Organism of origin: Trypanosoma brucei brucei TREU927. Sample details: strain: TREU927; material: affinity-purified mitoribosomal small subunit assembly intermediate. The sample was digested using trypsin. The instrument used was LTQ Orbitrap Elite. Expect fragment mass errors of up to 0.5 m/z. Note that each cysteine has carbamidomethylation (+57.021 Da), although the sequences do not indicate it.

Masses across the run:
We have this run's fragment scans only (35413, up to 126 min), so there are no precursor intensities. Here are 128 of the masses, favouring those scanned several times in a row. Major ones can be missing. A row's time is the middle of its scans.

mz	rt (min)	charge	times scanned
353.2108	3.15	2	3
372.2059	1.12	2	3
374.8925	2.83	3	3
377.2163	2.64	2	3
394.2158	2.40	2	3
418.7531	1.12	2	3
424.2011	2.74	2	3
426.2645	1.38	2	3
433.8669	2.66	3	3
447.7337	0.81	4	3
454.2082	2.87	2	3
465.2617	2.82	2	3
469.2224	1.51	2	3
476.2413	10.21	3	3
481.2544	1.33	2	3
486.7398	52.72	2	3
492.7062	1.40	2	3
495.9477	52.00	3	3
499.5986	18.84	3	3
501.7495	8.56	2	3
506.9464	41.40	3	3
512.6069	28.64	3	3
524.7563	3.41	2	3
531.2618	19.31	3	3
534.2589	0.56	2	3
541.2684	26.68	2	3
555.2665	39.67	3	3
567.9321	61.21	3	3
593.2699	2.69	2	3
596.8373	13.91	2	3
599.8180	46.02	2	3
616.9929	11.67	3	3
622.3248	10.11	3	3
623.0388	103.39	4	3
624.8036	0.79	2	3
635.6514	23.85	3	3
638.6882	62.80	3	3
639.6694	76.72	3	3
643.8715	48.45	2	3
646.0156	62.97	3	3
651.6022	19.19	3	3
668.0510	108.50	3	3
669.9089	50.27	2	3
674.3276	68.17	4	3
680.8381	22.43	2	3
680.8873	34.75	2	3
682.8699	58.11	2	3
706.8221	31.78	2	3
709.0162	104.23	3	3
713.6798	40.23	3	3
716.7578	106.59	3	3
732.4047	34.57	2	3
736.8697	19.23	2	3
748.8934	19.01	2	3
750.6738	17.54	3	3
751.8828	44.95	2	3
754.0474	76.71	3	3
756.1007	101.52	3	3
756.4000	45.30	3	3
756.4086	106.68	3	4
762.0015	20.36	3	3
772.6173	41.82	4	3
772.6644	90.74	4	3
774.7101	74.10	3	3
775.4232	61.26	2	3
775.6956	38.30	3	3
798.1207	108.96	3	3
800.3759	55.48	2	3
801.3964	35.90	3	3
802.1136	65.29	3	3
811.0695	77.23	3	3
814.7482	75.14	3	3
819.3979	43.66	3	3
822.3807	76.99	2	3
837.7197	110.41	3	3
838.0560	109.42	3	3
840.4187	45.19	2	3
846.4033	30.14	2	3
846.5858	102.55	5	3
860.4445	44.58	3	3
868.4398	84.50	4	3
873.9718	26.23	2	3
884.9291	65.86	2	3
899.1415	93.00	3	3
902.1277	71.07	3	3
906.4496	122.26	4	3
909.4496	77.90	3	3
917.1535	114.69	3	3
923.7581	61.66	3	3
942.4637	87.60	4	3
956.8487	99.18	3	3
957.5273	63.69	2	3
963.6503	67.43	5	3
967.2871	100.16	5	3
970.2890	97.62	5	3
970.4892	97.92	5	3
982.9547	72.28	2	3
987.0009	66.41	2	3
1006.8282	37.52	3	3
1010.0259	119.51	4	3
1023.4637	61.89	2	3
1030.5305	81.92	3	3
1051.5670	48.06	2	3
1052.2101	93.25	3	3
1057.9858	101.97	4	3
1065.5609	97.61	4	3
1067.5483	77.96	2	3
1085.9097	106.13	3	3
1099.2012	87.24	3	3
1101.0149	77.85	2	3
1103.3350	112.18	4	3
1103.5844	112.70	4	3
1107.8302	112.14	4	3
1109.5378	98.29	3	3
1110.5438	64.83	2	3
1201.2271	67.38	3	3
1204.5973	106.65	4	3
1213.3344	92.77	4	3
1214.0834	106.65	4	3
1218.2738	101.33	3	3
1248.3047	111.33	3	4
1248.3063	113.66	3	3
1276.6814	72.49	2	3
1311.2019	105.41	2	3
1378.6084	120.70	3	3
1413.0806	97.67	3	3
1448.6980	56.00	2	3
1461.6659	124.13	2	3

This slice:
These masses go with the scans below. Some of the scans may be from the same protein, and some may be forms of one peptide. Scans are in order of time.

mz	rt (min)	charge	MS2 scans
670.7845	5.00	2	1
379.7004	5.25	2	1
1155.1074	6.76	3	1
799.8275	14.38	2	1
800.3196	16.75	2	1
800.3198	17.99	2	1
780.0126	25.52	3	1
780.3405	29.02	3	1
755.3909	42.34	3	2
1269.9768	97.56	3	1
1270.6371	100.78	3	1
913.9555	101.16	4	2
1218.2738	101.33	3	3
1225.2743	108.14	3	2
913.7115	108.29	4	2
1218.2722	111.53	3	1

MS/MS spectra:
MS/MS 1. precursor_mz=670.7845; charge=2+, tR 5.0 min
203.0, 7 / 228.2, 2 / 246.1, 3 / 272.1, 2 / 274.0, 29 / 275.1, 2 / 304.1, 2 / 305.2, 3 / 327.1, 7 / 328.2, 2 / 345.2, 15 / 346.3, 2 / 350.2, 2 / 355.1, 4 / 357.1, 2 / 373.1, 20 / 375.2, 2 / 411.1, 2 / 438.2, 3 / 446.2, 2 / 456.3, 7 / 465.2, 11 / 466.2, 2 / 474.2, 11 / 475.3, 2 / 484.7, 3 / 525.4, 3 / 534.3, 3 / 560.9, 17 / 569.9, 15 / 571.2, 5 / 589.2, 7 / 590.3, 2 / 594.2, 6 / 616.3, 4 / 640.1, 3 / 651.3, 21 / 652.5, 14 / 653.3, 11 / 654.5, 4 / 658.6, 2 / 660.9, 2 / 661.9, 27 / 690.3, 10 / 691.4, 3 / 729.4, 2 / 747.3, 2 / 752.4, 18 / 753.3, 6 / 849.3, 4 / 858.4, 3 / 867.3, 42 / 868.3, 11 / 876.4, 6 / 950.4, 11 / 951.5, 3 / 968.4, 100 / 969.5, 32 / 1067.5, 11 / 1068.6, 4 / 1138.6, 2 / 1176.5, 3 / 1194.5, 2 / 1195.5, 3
Fragment ions: [(203.0, "b2"), (246.1, "a3"), (274.0, "b3"), (305.2, "y3"), (345.2, "a4"), (355.1, "b4-H2O"), (373.1, "b4"), (456.3, "b5-H2O"), (465.2, "y4"), (466.2, "y4 iso1"), (474.2, "b5"), (475.3, "b5 iso1"), (484.7, "y9²⁺"), (534.3, "y10²⁺"), (560.9, "y11-H2O²⁺"), (569.9, "y11²⁺"), (571.2, "b6-H2O"), (589.2, "b6"), (590.3, "b6 iso1"), (594.2, "y5"), (651.3, "y6"), (661.9, "precursor-H2O²⁺"), (690.3, "b7"), (691.4, "b7 iso1"), (729.4, "b8-H2O"), (747.3, "b8"), (752.4, "y7"), (753.3, "y7 iso1"), (849.3, "y8-H2O"), (858.4, "b9-H2O"), (867.3, "y8"), (868.3, "y8 iso1"), (876.4, "b9"), (950.4, "y9-H2O"), (951.5, "y9-H2O iso1"), (968.4, "y9"), (969.5, "y9 iso1"), (1067.5, "y10"), (1068.6, "y10 iso1"), (1138.6, "y11"), (1176.5, "b12-H2O"), (1194.5, "b12")]
Rank 1: SDAVTDTGECSAK (99%)
From: Uncharacterized protein (Tb08.30K1.710, Q57TT3)

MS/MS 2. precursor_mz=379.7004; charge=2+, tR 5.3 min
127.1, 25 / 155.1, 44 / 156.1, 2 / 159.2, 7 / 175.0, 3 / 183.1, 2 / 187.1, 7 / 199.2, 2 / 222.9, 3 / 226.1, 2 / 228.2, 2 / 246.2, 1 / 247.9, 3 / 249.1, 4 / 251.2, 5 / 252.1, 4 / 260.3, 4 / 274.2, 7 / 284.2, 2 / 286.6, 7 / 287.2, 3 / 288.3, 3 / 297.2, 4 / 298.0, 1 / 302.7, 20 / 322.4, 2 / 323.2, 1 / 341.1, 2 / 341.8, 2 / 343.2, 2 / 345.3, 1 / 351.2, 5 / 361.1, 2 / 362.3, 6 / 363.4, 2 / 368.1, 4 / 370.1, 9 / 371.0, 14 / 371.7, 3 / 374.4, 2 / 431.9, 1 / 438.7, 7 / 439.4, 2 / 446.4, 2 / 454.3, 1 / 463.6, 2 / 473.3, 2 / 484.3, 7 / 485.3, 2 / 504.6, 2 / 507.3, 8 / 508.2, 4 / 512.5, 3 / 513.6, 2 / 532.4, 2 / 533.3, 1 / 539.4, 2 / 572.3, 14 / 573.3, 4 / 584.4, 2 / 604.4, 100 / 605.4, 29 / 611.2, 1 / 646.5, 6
Fragment ions: [(127.1, "a2"), (155.1, "b2"), (175.0, "y1"), (302.7, "y5²⁺"), (371.0, "precursor-H2O²⁺"), (507.3, "y4"), (584.4, "b6"), (604.4, "y5"), (605.4, "y5 iso1")]
Rank 1: GPPGQFR (95%)
From: Uncharacterized protein (Tb08.30K1.710, Q57TT3)

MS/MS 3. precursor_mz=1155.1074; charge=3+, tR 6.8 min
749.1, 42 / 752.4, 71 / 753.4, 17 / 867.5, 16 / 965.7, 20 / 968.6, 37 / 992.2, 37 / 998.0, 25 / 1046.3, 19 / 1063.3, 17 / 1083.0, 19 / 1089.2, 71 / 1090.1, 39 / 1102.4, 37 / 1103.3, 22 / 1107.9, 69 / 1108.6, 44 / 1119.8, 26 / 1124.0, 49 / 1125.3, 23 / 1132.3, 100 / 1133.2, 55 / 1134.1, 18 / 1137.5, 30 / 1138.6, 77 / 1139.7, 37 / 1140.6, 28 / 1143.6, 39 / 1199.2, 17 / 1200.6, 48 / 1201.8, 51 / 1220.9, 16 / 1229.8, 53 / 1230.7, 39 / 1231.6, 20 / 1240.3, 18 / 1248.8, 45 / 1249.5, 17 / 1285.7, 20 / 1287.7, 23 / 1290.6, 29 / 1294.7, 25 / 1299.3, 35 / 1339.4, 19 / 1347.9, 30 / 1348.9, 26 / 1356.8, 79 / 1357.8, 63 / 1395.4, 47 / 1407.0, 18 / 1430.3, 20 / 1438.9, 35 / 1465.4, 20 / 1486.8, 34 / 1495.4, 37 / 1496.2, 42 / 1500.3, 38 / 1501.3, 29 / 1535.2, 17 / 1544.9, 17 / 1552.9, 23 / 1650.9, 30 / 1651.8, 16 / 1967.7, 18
Compared with scan 1, the neutral mass is about 2122.75 Da heavier. Recurring here: that scan's y7, y8, y9 and y11.
Fragment ions: [(749.1, "y14²⁺"), (752.4, "y7"), (753.4, "y7 iso1"), (867.5, "y8"), (965.7, "y18²⁺"), (968.6, "y9"), (1046.3, "b11-NH3"), (1063.3, "b11"), (1083.0, "b31³⁺ or y30-H2O³⁺"), (1089.2, "y20²⁺"), (1107.9, "y31³⁺"), (1138.6, "y11"), (1139.7, "y11 iso1"), (1199.2, "b23²⁺"), (1200.6, "b12"), (1229.8, "y23²⁺"), (1248.8, "b24²⁺"), (1287.7, "b13"), (1299.3, "b25²⁺"), (1356.8, "b26²⁺"), (1407.0, "b27²⁺"), (1495.4, "y28²⁺"), (1500.3, "b29²⁺"), (1552.9, "y29²⁺"), (1967.7, "b19")]
Rank 1: AAGCDNSSNEGHSSCSCADRSDAVTDTGECSAK (90%)
From: Uncharacterized protein (Tb08.30K1.710, Q57TT3)

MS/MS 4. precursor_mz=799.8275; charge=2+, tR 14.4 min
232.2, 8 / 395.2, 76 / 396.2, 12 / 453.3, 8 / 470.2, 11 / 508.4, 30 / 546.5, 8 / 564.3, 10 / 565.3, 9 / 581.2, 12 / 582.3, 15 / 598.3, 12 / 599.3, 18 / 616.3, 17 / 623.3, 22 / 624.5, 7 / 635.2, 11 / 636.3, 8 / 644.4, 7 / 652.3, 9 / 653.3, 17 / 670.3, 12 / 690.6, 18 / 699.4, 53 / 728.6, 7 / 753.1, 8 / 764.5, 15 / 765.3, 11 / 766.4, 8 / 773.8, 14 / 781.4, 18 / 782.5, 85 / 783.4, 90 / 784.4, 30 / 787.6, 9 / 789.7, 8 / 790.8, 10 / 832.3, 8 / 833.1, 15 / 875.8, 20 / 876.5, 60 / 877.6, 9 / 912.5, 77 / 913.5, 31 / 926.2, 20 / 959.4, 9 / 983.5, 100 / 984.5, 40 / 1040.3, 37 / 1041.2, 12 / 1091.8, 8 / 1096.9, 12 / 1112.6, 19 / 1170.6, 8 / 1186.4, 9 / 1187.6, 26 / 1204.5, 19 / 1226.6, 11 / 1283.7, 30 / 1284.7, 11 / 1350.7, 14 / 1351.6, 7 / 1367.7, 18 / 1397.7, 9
Fragment ions: [(232.2, "y2"), (395.2, "y3"), (396.2, "y3 iso1"), (470.2, "b5-NH3"), (508.4, "y4"), (598.3, "b6-H2O"), (599.3, "b6-NH3"), (616.3, "b6"), (623.3, "y5"), (624.5, "y5 iso1"), (670.3, "b7-NH3"), (699.4, "y12²⁺"), (783.4, "y6"), (784.4, "y6 iso1"), (790.8, "precursor-H2O²⁺"), (912.5, "y7"), (913.5, "y7 iso1"), (959.4, "b9-NH3"), (983.5, "y8"), (984.5, "y8 iso1"), (1112.6, "y9"), (1186.4, "b11-H2O"), (1204.5, "b11"), (1226.6, "y10"), (1283.7, "y11"), (1284.7, "y11 iso1"), (1367.7, "b12"), (1397.7, "y12")]
Rank 1: SNNGNEAECDIYGR (99%)
From: Uncharacterized protein (Tb08.30K1.710, Q57TT3)

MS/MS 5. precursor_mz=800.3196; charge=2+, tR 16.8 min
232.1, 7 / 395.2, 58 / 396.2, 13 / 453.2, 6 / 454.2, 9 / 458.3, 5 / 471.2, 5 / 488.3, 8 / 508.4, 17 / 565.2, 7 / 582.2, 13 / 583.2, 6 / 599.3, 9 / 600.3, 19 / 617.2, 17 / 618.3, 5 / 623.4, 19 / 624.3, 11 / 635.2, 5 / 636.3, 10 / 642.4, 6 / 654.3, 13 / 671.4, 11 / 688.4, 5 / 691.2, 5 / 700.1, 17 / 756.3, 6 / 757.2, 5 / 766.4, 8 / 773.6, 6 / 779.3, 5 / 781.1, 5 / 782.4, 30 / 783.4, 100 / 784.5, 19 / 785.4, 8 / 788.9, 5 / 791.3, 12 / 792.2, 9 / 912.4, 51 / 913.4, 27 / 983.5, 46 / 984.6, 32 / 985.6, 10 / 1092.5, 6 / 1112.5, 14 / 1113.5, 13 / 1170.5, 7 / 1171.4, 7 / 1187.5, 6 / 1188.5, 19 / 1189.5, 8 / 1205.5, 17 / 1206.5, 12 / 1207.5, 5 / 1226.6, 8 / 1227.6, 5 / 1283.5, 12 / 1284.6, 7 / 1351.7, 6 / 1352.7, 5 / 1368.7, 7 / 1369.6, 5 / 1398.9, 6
Relative to scan 4, the neutral mass is about 0.98 Da heavier. The peaks in common include that scan's y4, y5, y6, y7, y8, y9, y10 and y11.
Fragment ions: [(232.1, "y2"), (395.2, "y3"), (396.2, "y3 iso1"), (471.2, "b5-NH3"), (488.3, "b5"), (508.4, "y4"), (599.3, "b6-H2O"), (600.3, "b6-NH3"), (617.2, "b6"), (618.3, "b6 iso1"), (623.4, "y5"), (642.4, "y11²⁺"), (671.4, "b7-NH3"), (688.4, "b7"), (700.1, "y12²⁺"), (766.4, "y6-NH3"), (783.4, "y6"), (784.5, "y6 iso1"), (791.3, "precursor-H2O²⁺"), (912.4, "y7"), (913.4, "y7 iso1"), (983.5, "y8"), (984.6, "y8 iso1"), (1092.5, "b10"), (1112.5, "y9"), (1187.5, "b11-H2O"), (1188.5, "b11-NH3"), (1189.5, "b11-NH3 iso1"), (1205.5, "b11"), (1206.5, "b11 iso1"), (1226.6, "y10"), (1227.6, "y10 iso1"), (1283.5, "y11"), (1284.6, "y11 iso1"), (1351.7, "b12-NH3"), (1352.7, "b12-NH3 iso1"), (1368.7, "b12"), (1369.6, "b12 iso1")]
Rank 1: SNN[Deamidated]GNEAECDIYGR (85%); SN[Deamidated]NGNEAECDIYGR (5%)
The doubt is over which residue is modified.
From: Uncharacterized protein (Tb08.30K1.710, Q57TT3)

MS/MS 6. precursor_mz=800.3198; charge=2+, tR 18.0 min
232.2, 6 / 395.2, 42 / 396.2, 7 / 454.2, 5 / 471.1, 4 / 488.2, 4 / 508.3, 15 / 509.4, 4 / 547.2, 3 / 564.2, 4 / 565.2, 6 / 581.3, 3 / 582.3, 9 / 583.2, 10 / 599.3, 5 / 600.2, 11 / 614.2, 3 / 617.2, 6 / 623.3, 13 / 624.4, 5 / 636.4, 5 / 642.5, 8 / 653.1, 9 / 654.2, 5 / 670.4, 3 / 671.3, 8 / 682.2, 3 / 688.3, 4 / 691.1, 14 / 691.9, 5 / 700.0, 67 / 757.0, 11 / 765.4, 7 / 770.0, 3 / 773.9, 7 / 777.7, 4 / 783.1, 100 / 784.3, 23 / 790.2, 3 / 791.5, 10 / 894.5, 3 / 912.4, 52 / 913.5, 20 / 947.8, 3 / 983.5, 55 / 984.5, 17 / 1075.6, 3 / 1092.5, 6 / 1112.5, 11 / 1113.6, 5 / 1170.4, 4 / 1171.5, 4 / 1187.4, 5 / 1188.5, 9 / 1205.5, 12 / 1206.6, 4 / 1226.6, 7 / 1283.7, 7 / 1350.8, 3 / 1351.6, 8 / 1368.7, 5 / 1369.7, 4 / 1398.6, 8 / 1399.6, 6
The same precursor as scan 5. Recurring here: scan 5's y5, y7, y8, y9, y10, y11, y11²⁺ and y12²⁺.
Fragment ions: [(232.2, "y2"), (395.2, "y3"), (396.2, "y3 iso1"), (471.1, "b5-NH3"), (488.2, "b5"), (508.3, "y4"), (509.4, "y4 iso1"), (599.3, "b6-H2O"), (600.2, "b6-NH3"), (617.2, "b6"), (623.3, "y5"), (624.4, "y5 iso1"), (642.5, "y11²⁺"), (670.4, "b7-H2O"), (671.3, "b7-NH3"), (688.3, "b7"), (691.1, "y12-H2O²⁺"), (700.0, "y12²⁺"), (757.0, "y13²⁺"), (765.4, "y6-H2O"), (791.5, "precursor-H2O²⁺"), (894.5, "y7-H2O"), (912.4, "y7"), (913.5, "y7 iso1"), (983.5, "y8"), (984.5, "y8 iso1"), (1092.5, "b10"), (1112.5, "y9"), (1113.6, "y9 iso1"), (1187.4, "b11-H2O"), (1188.5, "b11-NH3"), (1205.5, "b11"), (1206.6, "b11 iso1"), (1226.6, "y10"), (1283.7, "y11"), (1351.6, "b12-NH3"), (1398.6, "y12"), (1399.6, "y12 iso1")]
Rank 1: SNN[Deamidated]GNEAECDIYGR (98%)
From: Uncharacterized protein (Tb08.30K1.710, Q57TT3)

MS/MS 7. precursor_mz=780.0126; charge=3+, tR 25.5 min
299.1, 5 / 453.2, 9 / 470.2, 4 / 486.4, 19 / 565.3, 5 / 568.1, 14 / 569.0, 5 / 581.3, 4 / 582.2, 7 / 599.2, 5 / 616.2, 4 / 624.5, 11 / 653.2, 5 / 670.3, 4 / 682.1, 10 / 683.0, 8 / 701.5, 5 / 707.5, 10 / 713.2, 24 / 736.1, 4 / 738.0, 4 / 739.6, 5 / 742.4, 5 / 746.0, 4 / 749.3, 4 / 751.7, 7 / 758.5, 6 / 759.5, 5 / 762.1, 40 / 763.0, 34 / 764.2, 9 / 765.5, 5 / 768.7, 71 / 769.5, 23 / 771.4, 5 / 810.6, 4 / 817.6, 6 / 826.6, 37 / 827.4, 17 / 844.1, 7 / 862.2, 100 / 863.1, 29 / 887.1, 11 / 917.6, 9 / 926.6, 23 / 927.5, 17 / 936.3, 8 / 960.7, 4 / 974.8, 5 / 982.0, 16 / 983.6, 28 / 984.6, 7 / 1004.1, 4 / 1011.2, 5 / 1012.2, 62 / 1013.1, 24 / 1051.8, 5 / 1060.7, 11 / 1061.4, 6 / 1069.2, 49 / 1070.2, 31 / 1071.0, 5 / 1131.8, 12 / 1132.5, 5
Fragment ions: [(299.1, "b3-NH3"), (470.2, "b5-NH3"), (486.4, "y9²⁺"), (568.1, "y10²⁺"), (599.2, "b6-NH3"), (616.2, "b6"), (624.5, "y11²⁺"), (670.3, "b7-NH3"), (682.1, "y12²⁺"), (701.5, "y6"), (713.2, "y19³⁺ or b13²⁺"), (758.5, "y7"), (762.1, "y13²⁺"), (826.6, "y14²⁺"), (862.2, "y15²⁺"), (917.6, "y16-H2O²⁺"), (926.6, "y16²⁺"), (983.6, "y17²⁺"), (1012.2, "y18²⁺"), (1069.2, "y19²⁺")]
Rank 1: SNNGNEAECDIYGRGPPGQFR (99%)
From: Uncharacterized protein (Tb08.30K1.710, Q57TT3)

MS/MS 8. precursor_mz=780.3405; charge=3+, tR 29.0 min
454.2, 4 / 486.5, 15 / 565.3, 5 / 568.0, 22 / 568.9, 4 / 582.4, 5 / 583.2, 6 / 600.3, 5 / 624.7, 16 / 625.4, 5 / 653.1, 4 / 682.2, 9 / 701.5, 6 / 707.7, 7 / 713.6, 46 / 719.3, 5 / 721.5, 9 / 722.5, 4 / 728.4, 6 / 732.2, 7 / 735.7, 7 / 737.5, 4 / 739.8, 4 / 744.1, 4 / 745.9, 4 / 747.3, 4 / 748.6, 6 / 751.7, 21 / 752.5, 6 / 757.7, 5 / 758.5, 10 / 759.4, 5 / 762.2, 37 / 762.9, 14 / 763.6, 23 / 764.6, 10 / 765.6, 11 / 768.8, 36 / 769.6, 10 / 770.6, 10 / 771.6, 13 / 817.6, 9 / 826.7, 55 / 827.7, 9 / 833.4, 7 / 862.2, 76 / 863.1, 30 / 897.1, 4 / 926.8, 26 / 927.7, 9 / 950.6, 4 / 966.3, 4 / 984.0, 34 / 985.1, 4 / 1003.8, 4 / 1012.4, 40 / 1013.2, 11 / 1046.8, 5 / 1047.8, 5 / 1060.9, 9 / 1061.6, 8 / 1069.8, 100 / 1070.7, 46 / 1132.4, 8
Fragment ions: [(486.5, "y9²⁺"), (568.0, "y10²⁺"), (600.3, "b6-NH3"), (624.7, "y11²⁺"), (682.2, "y12²⁺"), (701.5, "y6"), (713.6, "b13²⁺ or y19³⁺"), (751.7, "y20³⁺"), (758.5, "y7"), (759.4, "y7 iso1"), (762.2, "y13²⁺"), (817.6, "y14-H2O²⁺ or b8"), (826.7, "y14²⁺"), (862.2, "y15²⁺"), (926.8, "y16²⁺"), (984.0, "y17²⁺"), (1012.4, "y18²⁺"), (1069.8, "y19²⁺")]
Rank 1: SNNGN[Deamidated]EAECDIYGRGPPGQFR (45%); SNNGNEAECDIYGRGPPGQ[Deamidated]FR (15%); SNN[Deamidated]GNEAECDIYGRGPPGQFR (10%); something else (30%)
The doubt is over which residue is modified.
From: Uncharacterized protein (Tb08.30K1.710, Q57TT3), if the peptide is right

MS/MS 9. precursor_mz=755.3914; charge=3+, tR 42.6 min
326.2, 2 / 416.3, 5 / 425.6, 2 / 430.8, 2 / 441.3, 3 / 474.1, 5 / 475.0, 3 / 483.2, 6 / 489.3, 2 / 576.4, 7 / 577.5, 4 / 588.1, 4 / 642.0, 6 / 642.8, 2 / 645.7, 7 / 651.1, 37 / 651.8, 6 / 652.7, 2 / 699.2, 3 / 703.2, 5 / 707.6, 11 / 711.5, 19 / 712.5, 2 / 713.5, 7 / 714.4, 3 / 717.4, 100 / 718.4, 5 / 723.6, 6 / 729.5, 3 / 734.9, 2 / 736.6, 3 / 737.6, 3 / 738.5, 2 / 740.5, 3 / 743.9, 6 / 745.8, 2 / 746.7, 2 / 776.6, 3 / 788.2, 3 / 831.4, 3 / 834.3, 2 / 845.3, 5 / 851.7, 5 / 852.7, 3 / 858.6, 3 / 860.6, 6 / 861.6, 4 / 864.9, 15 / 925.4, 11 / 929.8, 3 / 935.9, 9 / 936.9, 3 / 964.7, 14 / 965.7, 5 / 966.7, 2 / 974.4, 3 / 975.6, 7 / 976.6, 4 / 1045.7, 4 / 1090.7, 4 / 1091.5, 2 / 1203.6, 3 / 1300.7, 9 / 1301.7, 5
Fragment ions: [(416.3, "b4"), (489.3, "y3"), (576.4, "y4"), (577.5, "y4 iso1"), (588.1, "b11²⁺"), (651.1, "y10²⁺"), (707.6, "y11²⁺"), (711.5, "y18-H2O³⁺ or y18-NH3³⁺"), (713.5, "y5"), (714.4, "y5 iso1"), (717.4, "y18³⁺"), (723.6, "b7"), (776.6, "b14²⁺"), (851.7, "b8"), (852.7, "b8 iso1"), (860.6, "y6"), (861.6, "y6 iso1"), (925.4, "y15²⁺"), (964.7, "b9"), (965.7, "b9 iso1"), (975.6, "y7"), (976.6, "y7 iso1"), (1045.7, "b18²⁺"), (1090.7, "y8"), (1091.5, "y8 iso1"), (1203.6, "y9"), (1300.7, "y10"), (1301.7, "y10 iso1")]
Rank 1: DGSRPPLKLPLDDFHSWQR (99%)
From: Uncharacterized protein (Tb08.30K1.710, Q57TT3)

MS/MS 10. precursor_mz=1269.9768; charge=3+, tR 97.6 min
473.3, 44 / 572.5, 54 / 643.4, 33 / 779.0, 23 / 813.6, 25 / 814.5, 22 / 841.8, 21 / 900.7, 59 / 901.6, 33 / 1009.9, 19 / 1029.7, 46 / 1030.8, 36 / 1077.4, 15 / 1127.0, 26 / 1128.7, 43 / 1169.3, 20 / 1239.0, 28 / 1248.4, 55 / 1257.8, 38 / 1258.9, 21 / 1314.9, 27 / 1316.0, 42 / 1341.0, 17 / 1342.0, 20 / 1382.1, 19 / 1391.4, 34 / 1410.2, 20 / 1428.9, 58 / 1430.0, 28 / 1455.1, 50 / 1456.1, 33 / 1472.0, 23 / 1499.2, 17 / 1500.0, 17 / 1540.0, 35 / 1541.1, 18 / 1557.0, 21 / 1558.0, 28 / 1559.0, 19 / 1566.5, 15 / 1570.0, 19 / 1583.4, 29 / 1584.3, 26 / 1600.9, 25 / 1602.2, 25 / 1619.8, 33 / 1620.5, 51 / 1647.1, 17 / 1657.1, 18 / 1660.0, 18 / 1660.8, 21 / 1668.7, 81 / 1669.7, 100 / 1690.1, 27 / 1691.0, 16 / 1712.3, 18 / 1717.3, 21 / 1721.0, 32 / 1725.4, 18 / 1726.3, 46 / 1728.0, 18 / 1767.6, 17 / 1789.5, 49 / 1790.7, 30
Fragment ions: [(473.3, "y4"), (572.5, "y5"), (643.4, "y6"), (779.0, "y15²⁺"), (813.6, "y8"), (841.8, "b7"), (900.7, "y9"), (901.6, "y9 iso1"), (1029.7, "y10"), (1030.8, "y10 iso1"), (1077.4, "b19²⁺"), (1127.0, "b20²⁺"), (1128.7, "y11"), (1169.3, "y22²⁺"), (1257.8, "y12 or b11"), (1314.9, "y13"), (1341.0, "b24²⁺"), (1391.4, "y26²⁺"), (1428.9, "y14"), (1430.0, "y14 iso1"), (1455.1, "b26²⁺"), (1472.0, "b13"), (1557.0, "y15"), (1583.4, "b29²⁺"), (1668.7, "b31²⁺"), (1690.1, "b15"), (1691.0, "b15 iso1")]
Rank 1: RIVPYVLSVDDLTSMMCTAVQNGEVESGLAVLQGR (99%)
From: Uncharacterized protein (Tb08.30K1.710, Q57TT3)

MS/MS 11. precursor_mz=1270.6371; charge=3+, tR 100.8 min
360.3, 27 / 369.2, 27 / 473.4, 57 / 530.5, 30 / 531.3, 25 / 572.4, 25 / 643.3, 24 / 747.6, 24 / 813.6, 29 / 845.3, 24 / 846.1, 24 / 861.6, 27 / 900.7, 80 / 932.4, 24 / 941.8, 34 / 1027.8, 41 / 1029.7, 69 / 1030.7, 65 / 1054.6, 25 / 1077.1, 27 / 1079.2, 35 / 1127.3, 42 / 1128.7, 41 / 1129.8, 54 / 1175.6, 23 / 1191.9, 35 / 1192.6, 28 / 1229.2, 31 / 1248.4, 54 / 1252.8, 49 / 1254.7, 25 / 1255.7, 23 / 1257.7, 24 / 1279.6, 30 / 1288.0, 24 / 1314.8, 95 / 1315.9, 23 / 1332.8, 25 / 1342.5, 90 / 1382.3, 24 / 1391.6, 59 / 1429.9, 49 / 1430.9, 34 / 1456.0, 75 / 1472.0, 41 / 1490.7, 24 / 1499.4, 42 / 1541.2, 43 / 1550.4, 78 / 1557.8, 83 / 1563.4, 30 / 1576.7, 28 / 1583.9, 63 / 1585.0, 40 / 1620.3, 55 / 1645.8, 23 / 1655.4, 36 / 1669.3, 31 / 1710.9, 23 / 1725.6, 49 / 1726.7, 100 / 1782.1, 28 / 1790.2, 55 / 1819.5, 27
Fragment ions: [(360.3, "y3"), (473.4, "y4"), (572.4, "y5"), (813.6, "y8"), (900.7, "y9"), (1027.8, "b9"), (1029.7, "y10"), (1077.1, "b19²⁺"), (1128.7, "y11"), (1248.4, "b22²⁺"), (1257.7, "y12 or b11"), (1314.8, "y13"), (1315.9, "y13 iso1"), (1391.6, "y26²⁺"), (1429.9, "y14"), (1430.9, "y14 iso1"), (1472.0, "b13"), (1541.2, "y29²⁺"), (1557.8, "y15"), (1583.9, "b29²⁺"), (1725.6, "b32²⁺")]
Rank 1: RIVPYVLSVDDLTSMMCTAVQN[Deamidated]GEVESGLAVLQGR selected as M+1 (90%)
From: Uncharacterized protein (Tb08.30K1.710, Q57TT3)

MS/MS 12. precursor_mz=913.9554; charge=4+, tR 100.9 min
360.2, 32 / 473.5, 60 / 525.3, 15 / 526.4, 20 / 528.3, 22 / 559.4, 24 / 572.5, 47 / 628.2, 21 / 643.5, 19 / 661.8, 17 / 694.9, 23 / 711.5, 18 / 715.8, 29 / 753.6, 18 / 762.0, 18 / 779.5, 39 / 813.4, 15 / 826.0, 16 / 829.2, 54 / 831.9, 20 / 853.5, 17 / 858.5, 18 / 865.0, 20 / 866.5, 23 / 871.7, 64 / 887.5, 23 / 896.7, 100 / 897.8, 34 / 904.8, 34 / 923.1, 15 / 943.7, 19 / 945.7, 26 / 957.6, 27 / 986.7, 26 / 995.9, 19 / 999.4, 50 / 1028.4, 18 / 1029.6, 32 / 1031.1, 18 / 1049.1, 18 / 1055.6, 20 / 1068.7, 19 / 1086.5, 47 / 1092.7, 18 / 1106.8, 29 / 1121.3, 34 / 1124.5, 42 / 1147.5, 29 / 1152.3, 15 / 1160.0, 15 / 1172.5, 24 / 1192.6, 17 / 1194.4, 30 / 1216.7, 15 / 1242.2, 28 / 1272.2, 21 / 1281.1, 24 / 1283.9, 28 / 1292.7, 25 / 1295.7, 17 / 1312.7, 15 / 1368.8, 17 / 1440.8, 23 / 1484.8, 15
Against scan 10, this peptide measures about 155.12 Da lighter. The peaks in common include scan 10's y6, y8 and y10. Moved by the same mass, divided by the ion's charge: scan 10's b19²⁺ to 999.4 (b18²⁺ here).
Fragment ions: [(360.2, "y3"), (473.5, "y4 or b4"), (572.5, "y5 or b5"), (643.5, "y6"), (715.8, "y14²⁺"), (779.5, "y15²⁺"), (813.4, "y8"), (829.2, "y16²⁺"), (871.7, "b8"), (986.7, "b9"), (999.4, "b18²⁺"), (1029.6, "y10"), (1312.7, "b24²⁺"), (1484.8, "y28²⁺")]
Rank 1: IVPYVLSVDDLTSMMCTAVQN[Deamidated]GEVESGLAVLQGR (70%); something else (30%)
From: Uncharacterized protein (Tb08.30K1.710, Q57TT3), if the peptide is right

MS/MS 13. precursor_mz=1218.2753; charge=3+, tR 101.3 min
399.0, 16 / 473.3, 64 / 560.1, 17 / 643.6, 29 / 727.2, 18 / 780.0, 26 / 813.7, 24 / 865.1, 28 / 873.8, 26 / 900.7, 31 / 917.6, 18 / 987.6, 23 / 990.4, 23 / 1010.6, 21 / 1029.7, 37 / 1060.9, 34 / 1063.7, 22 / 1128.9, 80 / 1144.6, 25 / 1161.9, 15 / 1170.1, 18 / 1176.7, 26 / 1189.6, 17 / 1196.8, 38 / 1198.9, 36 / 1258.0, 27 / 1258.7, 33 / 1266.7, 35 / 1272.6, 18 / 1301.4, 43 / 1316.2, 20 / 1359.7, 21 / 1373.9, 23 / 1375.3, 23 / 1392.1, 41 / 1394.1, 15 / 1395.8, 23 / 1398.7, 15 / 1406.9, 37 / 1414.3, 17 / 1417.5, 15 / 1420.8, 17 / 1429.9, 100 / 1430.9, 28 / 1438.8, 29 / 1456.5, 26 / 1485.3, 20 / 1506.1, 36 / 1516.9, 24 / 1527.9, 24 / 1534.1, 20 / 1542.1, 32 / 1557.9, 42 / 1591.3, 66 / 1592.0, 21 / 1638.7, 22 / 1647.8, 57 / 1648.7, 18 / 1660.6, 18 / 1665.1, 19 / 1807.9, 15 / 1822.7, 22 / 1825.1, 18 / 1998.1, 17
Relative to scan 10, the neutral mass is about 155.10 Da lighter. Recurring here: scan 10's y6, y8, y9, y10 and y11. Moved by the same mass, divided by the ion's charge: that scan's b29²⁺ to 1506.1 (b28²⁺ here).
Fragment ions: [(473.3, "b4 or y4"), (643.6, "y6"), (813.7, "y8"), (900.7, "y9"), (1029.7, "y10"), (1060.9, "y20²⁺"), (1128.9, "y11"), (1189.6, "b22-H2O²⁺"), (1196.8, "b11-H2O"), (1198.9, "b22²⁺"), (1258.0, "y12"), (1392.1, "y26²⁺"), (1420.8, "b26²⁺"), (1429.9, "y14"), (1430.9, "y14 iso1"), (1506.1, "b28²⁺"), (1534.1, "b14"), (1557.9, "y15"), (1591.3, "y30²⁺ or b30²⁺"), (1638.7, "b31-H2O²⁺"), (1665.1, "b15"), (1825.1, "b16")]
Rank 1: IVPYVLSVDDLTSMMCTAVQN[Deamidated]GEVESGLAVLQGR (85%); something else (15%)
From: Uncharacterized protein (Tb08.30K1.710, Q57TT3)

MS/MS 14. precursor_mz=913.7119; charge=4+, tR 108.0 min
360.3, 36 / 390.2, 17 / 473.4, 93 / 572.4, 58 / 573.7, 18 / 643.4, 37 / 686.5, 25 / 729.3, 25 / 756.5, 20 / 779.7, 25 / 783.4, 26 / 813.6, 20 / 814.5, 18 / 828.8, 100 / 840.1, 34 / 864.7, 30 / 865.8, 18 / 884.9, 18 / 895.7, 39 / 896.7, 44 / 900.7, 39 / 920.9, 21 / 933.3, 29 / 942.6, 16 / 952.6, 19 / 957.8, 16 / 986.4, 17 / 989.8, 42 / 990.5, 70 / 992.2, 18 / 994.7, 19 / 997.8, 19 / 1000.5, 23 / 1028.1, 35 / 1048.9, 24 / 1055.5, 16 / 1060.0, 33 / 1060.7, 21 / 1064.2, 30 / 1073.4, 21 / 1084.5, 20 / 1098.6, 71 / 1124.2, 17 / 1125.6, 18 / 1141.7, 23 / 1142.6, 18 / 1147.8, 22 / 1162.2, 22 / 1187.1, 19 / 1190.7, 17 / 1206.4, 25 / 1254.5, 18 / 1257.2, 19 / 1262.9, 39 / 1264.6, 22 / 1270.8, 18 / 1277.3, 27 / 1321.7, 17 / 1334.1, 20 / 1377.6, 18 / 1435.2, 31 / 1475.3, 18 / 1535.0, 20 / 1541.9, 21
Relative to scan 13, the neutral mass is about 0.99 Da lighter. Shared peaks include scan 13's y6, y8 and y9.
Fragment ions: [(360.3, "y3"), (473.4, "y4 or b4"), (572.4, "y5 or b5"), (643.4, "y6"), (756.5, "y7"), (813.6, "y8"), (828.8, "y16²⁺"), (900.7, "y9"), (994.7, "y19²⁺"), (1048.9, "b19²⁺"), (1060.0, "y20²⁺"), (1125.6, "y21²⁺"), (1262.9, "b23²⁺"), (1334.1, "y25²⁺"), (1475.3, "y28-H2O²⁺")]
Rank 1: IVPYVLSVDDLTSMMCTAVQNGEVESGLAVLQGR (90%)
From: Uncharacterized protein (Tb08.30K1.710, Q57TT3)

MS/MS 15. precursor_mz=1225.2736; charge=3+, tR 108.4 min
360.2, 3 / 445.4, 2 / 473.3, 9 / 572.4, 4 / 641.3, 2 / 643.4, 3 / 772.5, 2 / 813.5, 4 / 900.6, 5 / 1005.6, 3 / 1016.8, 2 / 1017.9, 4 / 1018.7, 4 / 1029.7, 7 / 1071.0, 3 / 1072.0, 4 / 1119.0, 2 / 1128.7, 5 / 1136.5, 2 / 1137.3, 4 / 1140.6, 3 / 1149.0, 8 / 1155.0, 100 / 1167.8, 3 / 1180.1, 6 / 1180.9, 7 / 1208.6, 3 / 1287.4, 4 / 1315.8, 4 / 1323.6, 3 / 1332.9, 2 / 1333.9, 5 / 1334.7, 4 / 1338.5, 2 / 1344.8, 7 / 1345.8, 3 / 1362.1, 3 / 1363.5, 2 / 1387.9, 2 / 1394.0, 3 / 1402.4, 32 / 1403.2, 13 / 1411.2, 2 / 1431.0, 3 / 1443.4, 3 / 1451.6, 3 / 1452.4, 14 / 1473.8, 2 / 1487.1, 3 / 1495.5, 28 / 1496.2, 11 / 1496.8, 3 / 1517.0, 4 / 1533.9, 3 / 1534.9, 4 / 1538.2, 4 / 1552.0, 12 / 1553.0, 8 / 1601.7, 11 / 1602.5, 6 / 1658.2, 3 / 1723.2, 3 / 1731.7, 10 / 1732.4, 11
Against scan 14, this peptide measures about 21.98 Da heavier. Shared peaks include scan 14's y3, y6, y8 and y9. Shifted by that mass, divided by the ion's charge: scan 14's y19²⁺ to 1005.6, y20²⁺ to 1071.0, y21²⁺ to 1136.5, y25²⁺ to 1344.8.
Fragment ions: [(360.2, "y3"), (473.3, "y4 or b4"), (643.4, "y6"), (772.5, "b7"), (813.5, "y8"), (900.6, "y9"), (1005.6, "y19²⁺"), (1029.7, "y10"), (1071.0, "y20²⁺"), (1128.7, "y11"), (1136.5, "y21²⁺"), (1180.1, "y22²⁺"), (1287.4, "y24²⁺"), (1315.8, "b12"), (1344.8, "y25²⁺"), (1387.9, "b25²⁺"), (1402.4, "y26²⁺"), (1451.6, "y27²⁺"), (1495.5, "y28²⁺"), (1533.9, "b14"), (1534.9, "b14 iso1"), (1552.0, "y29²⁺ or b29²⁺"), (1601.7, "y30²⁺ or b30²⁺"), (1731.7, "y32²⁺")]
Rank 1: IVPYVLSVDDLTSMMCTAVQNGEVESGLAVLQGR and a sodium ion in place of a proton (+21.982 Da), position not fixed by the fragments (90%)
From: Uncharacterized protein (Tb08.30K1.710, Q57TT3)

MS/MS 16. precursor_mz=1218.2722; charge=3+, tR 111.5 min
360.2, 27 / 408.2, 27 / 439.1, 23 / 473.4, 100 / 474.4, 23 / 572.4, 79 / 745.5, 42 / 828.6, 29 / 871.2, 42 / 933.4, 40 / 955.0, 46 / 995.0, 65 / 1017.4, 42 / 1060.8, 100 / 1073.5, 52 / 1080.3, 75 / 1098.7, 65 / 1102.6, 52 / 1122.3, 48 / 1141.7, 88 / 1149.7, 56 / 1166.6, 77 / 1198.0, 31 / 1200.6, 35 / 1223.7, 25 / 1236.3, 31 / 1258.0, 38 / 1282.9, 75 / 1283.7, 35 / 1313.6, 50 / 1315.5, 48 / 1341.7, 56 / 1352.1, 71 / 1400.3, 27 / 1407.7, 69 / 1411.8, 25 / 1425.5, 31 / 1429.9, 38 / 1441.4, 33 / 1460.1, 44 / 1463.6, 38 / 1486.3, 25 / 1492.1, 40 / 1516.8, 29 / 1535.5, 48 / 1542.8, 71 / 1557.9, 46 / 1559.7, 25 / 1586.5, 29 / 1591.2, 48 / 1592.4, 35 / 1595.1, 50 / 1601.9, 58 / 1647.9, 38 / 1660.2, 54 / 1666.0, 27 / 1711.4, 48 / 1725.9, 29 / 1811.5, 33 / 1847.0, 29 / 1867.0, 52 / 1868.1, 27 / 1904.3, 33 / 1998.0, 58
Fragment ions: [(360.2, "y3"), (473.4, "y4 or b4"), (572.4, "y5 or b5"), (995.0, "y19²⁺"), (1060.8, "y20²⁺"), (1411.8, "y14-H2O or b26-H2O²⁺"), (1429.9, "y14"), (1441.4, "y27²⁺"), (1516.8, "b14-NH3"), (1557.9, "y15"), (1591.2, "y30²⁺ or b30²⁺"), (1711.4, "b32²⁺")]
Rank 1: IVPYVLSVDDLTSMMCTAVQN[Deamidated]GEVESGLAVLQGR (30%); something else (70%)
From: Uncharacterized protein (Tb08.30K1.710, Q57TT3), if the peptide is right

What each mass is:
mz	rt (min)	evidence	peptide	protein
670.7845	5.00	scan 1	SDAVTDTGECSAK	Tb08.30K1.710
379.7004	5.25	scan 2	GPPGQFR	Tb08.30K1.710
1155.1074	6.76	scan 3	AAGCDNSSNEGHSSCSCADRSDAVTDTGECSAK	Tb08.30K1.710
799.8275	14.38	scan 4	SNNGNEAECDIYGR	Tb08.30K1.710
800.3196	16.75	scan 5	SNN[Deamidated]GNEAECDIYGR (site uncertain)	Tb08.30K1.710
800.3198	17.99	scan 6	SNN[Deamidated]GNEAECDIYGR	Tb08.30K1.710
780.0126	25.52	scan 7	SNNGNEAECDIYGRGPPGQFR	Tb08.30K1.710
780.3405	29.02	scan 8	SNNGN[Deamidated]EAECDIYGRGPPGQFR (only a guess)	Tb08.30K1.710, if the peptide is right
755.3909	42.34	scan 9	DGSRPPLKLPLDDFHSWQR	Tb08.30K1.710
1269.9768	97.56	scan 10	RIVPYVLSVDDLTSMMCTAVQNGEVESGLAVLQGR	Tb08.30K1.710
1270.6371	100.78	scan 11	RIVPYVLSVDDLTSMMCTAVQN[Deamidated]GEVESGLAVLQGR selected as M+1	Tb08.30K1.710
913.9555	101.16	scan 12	IVPYVLSVDDLTSMMCTAVQN[Deamidated]GEVESGLAVLQGR (uncertain)	Tb08.30K1.710, if the peptide is right
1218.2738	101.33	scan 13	IVPYVLSVDDLTSMMCTAVQN[Deamidated]GEVESGLAVLQGR	Tb08.30K1.710
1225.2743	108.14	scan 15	IVPYVLSVDDLTSMMCTAVQNGEVESGLAVLQGR with a sodium ion in place of a proton (+21.982 Da); the site is not settled	Tb08.30K1.710
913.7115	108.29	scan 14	IVPYVLSVDDLTSMMCTAVQNGEVESGLAVLQGR	Tb08.30K1.710
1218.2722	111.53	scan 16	IVPYVLSVDDLTSMMCTAVQN[Deamidated]GEVESGLAVLQGR (only a guess)	Tb08.30K1.710, if the peptide is right

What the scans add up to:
- Scans 1, 2, 3, 4, 5, 6, 7, 9, 10, 11, 13, 14 and 15: 8 peptides of Uncharacterized protein (Tb08.30K1.710, Q57TT3). These scans cover residues 378-398 and 422-508 of its 585 residues. Scans 8, 12 and 16 may belong here too.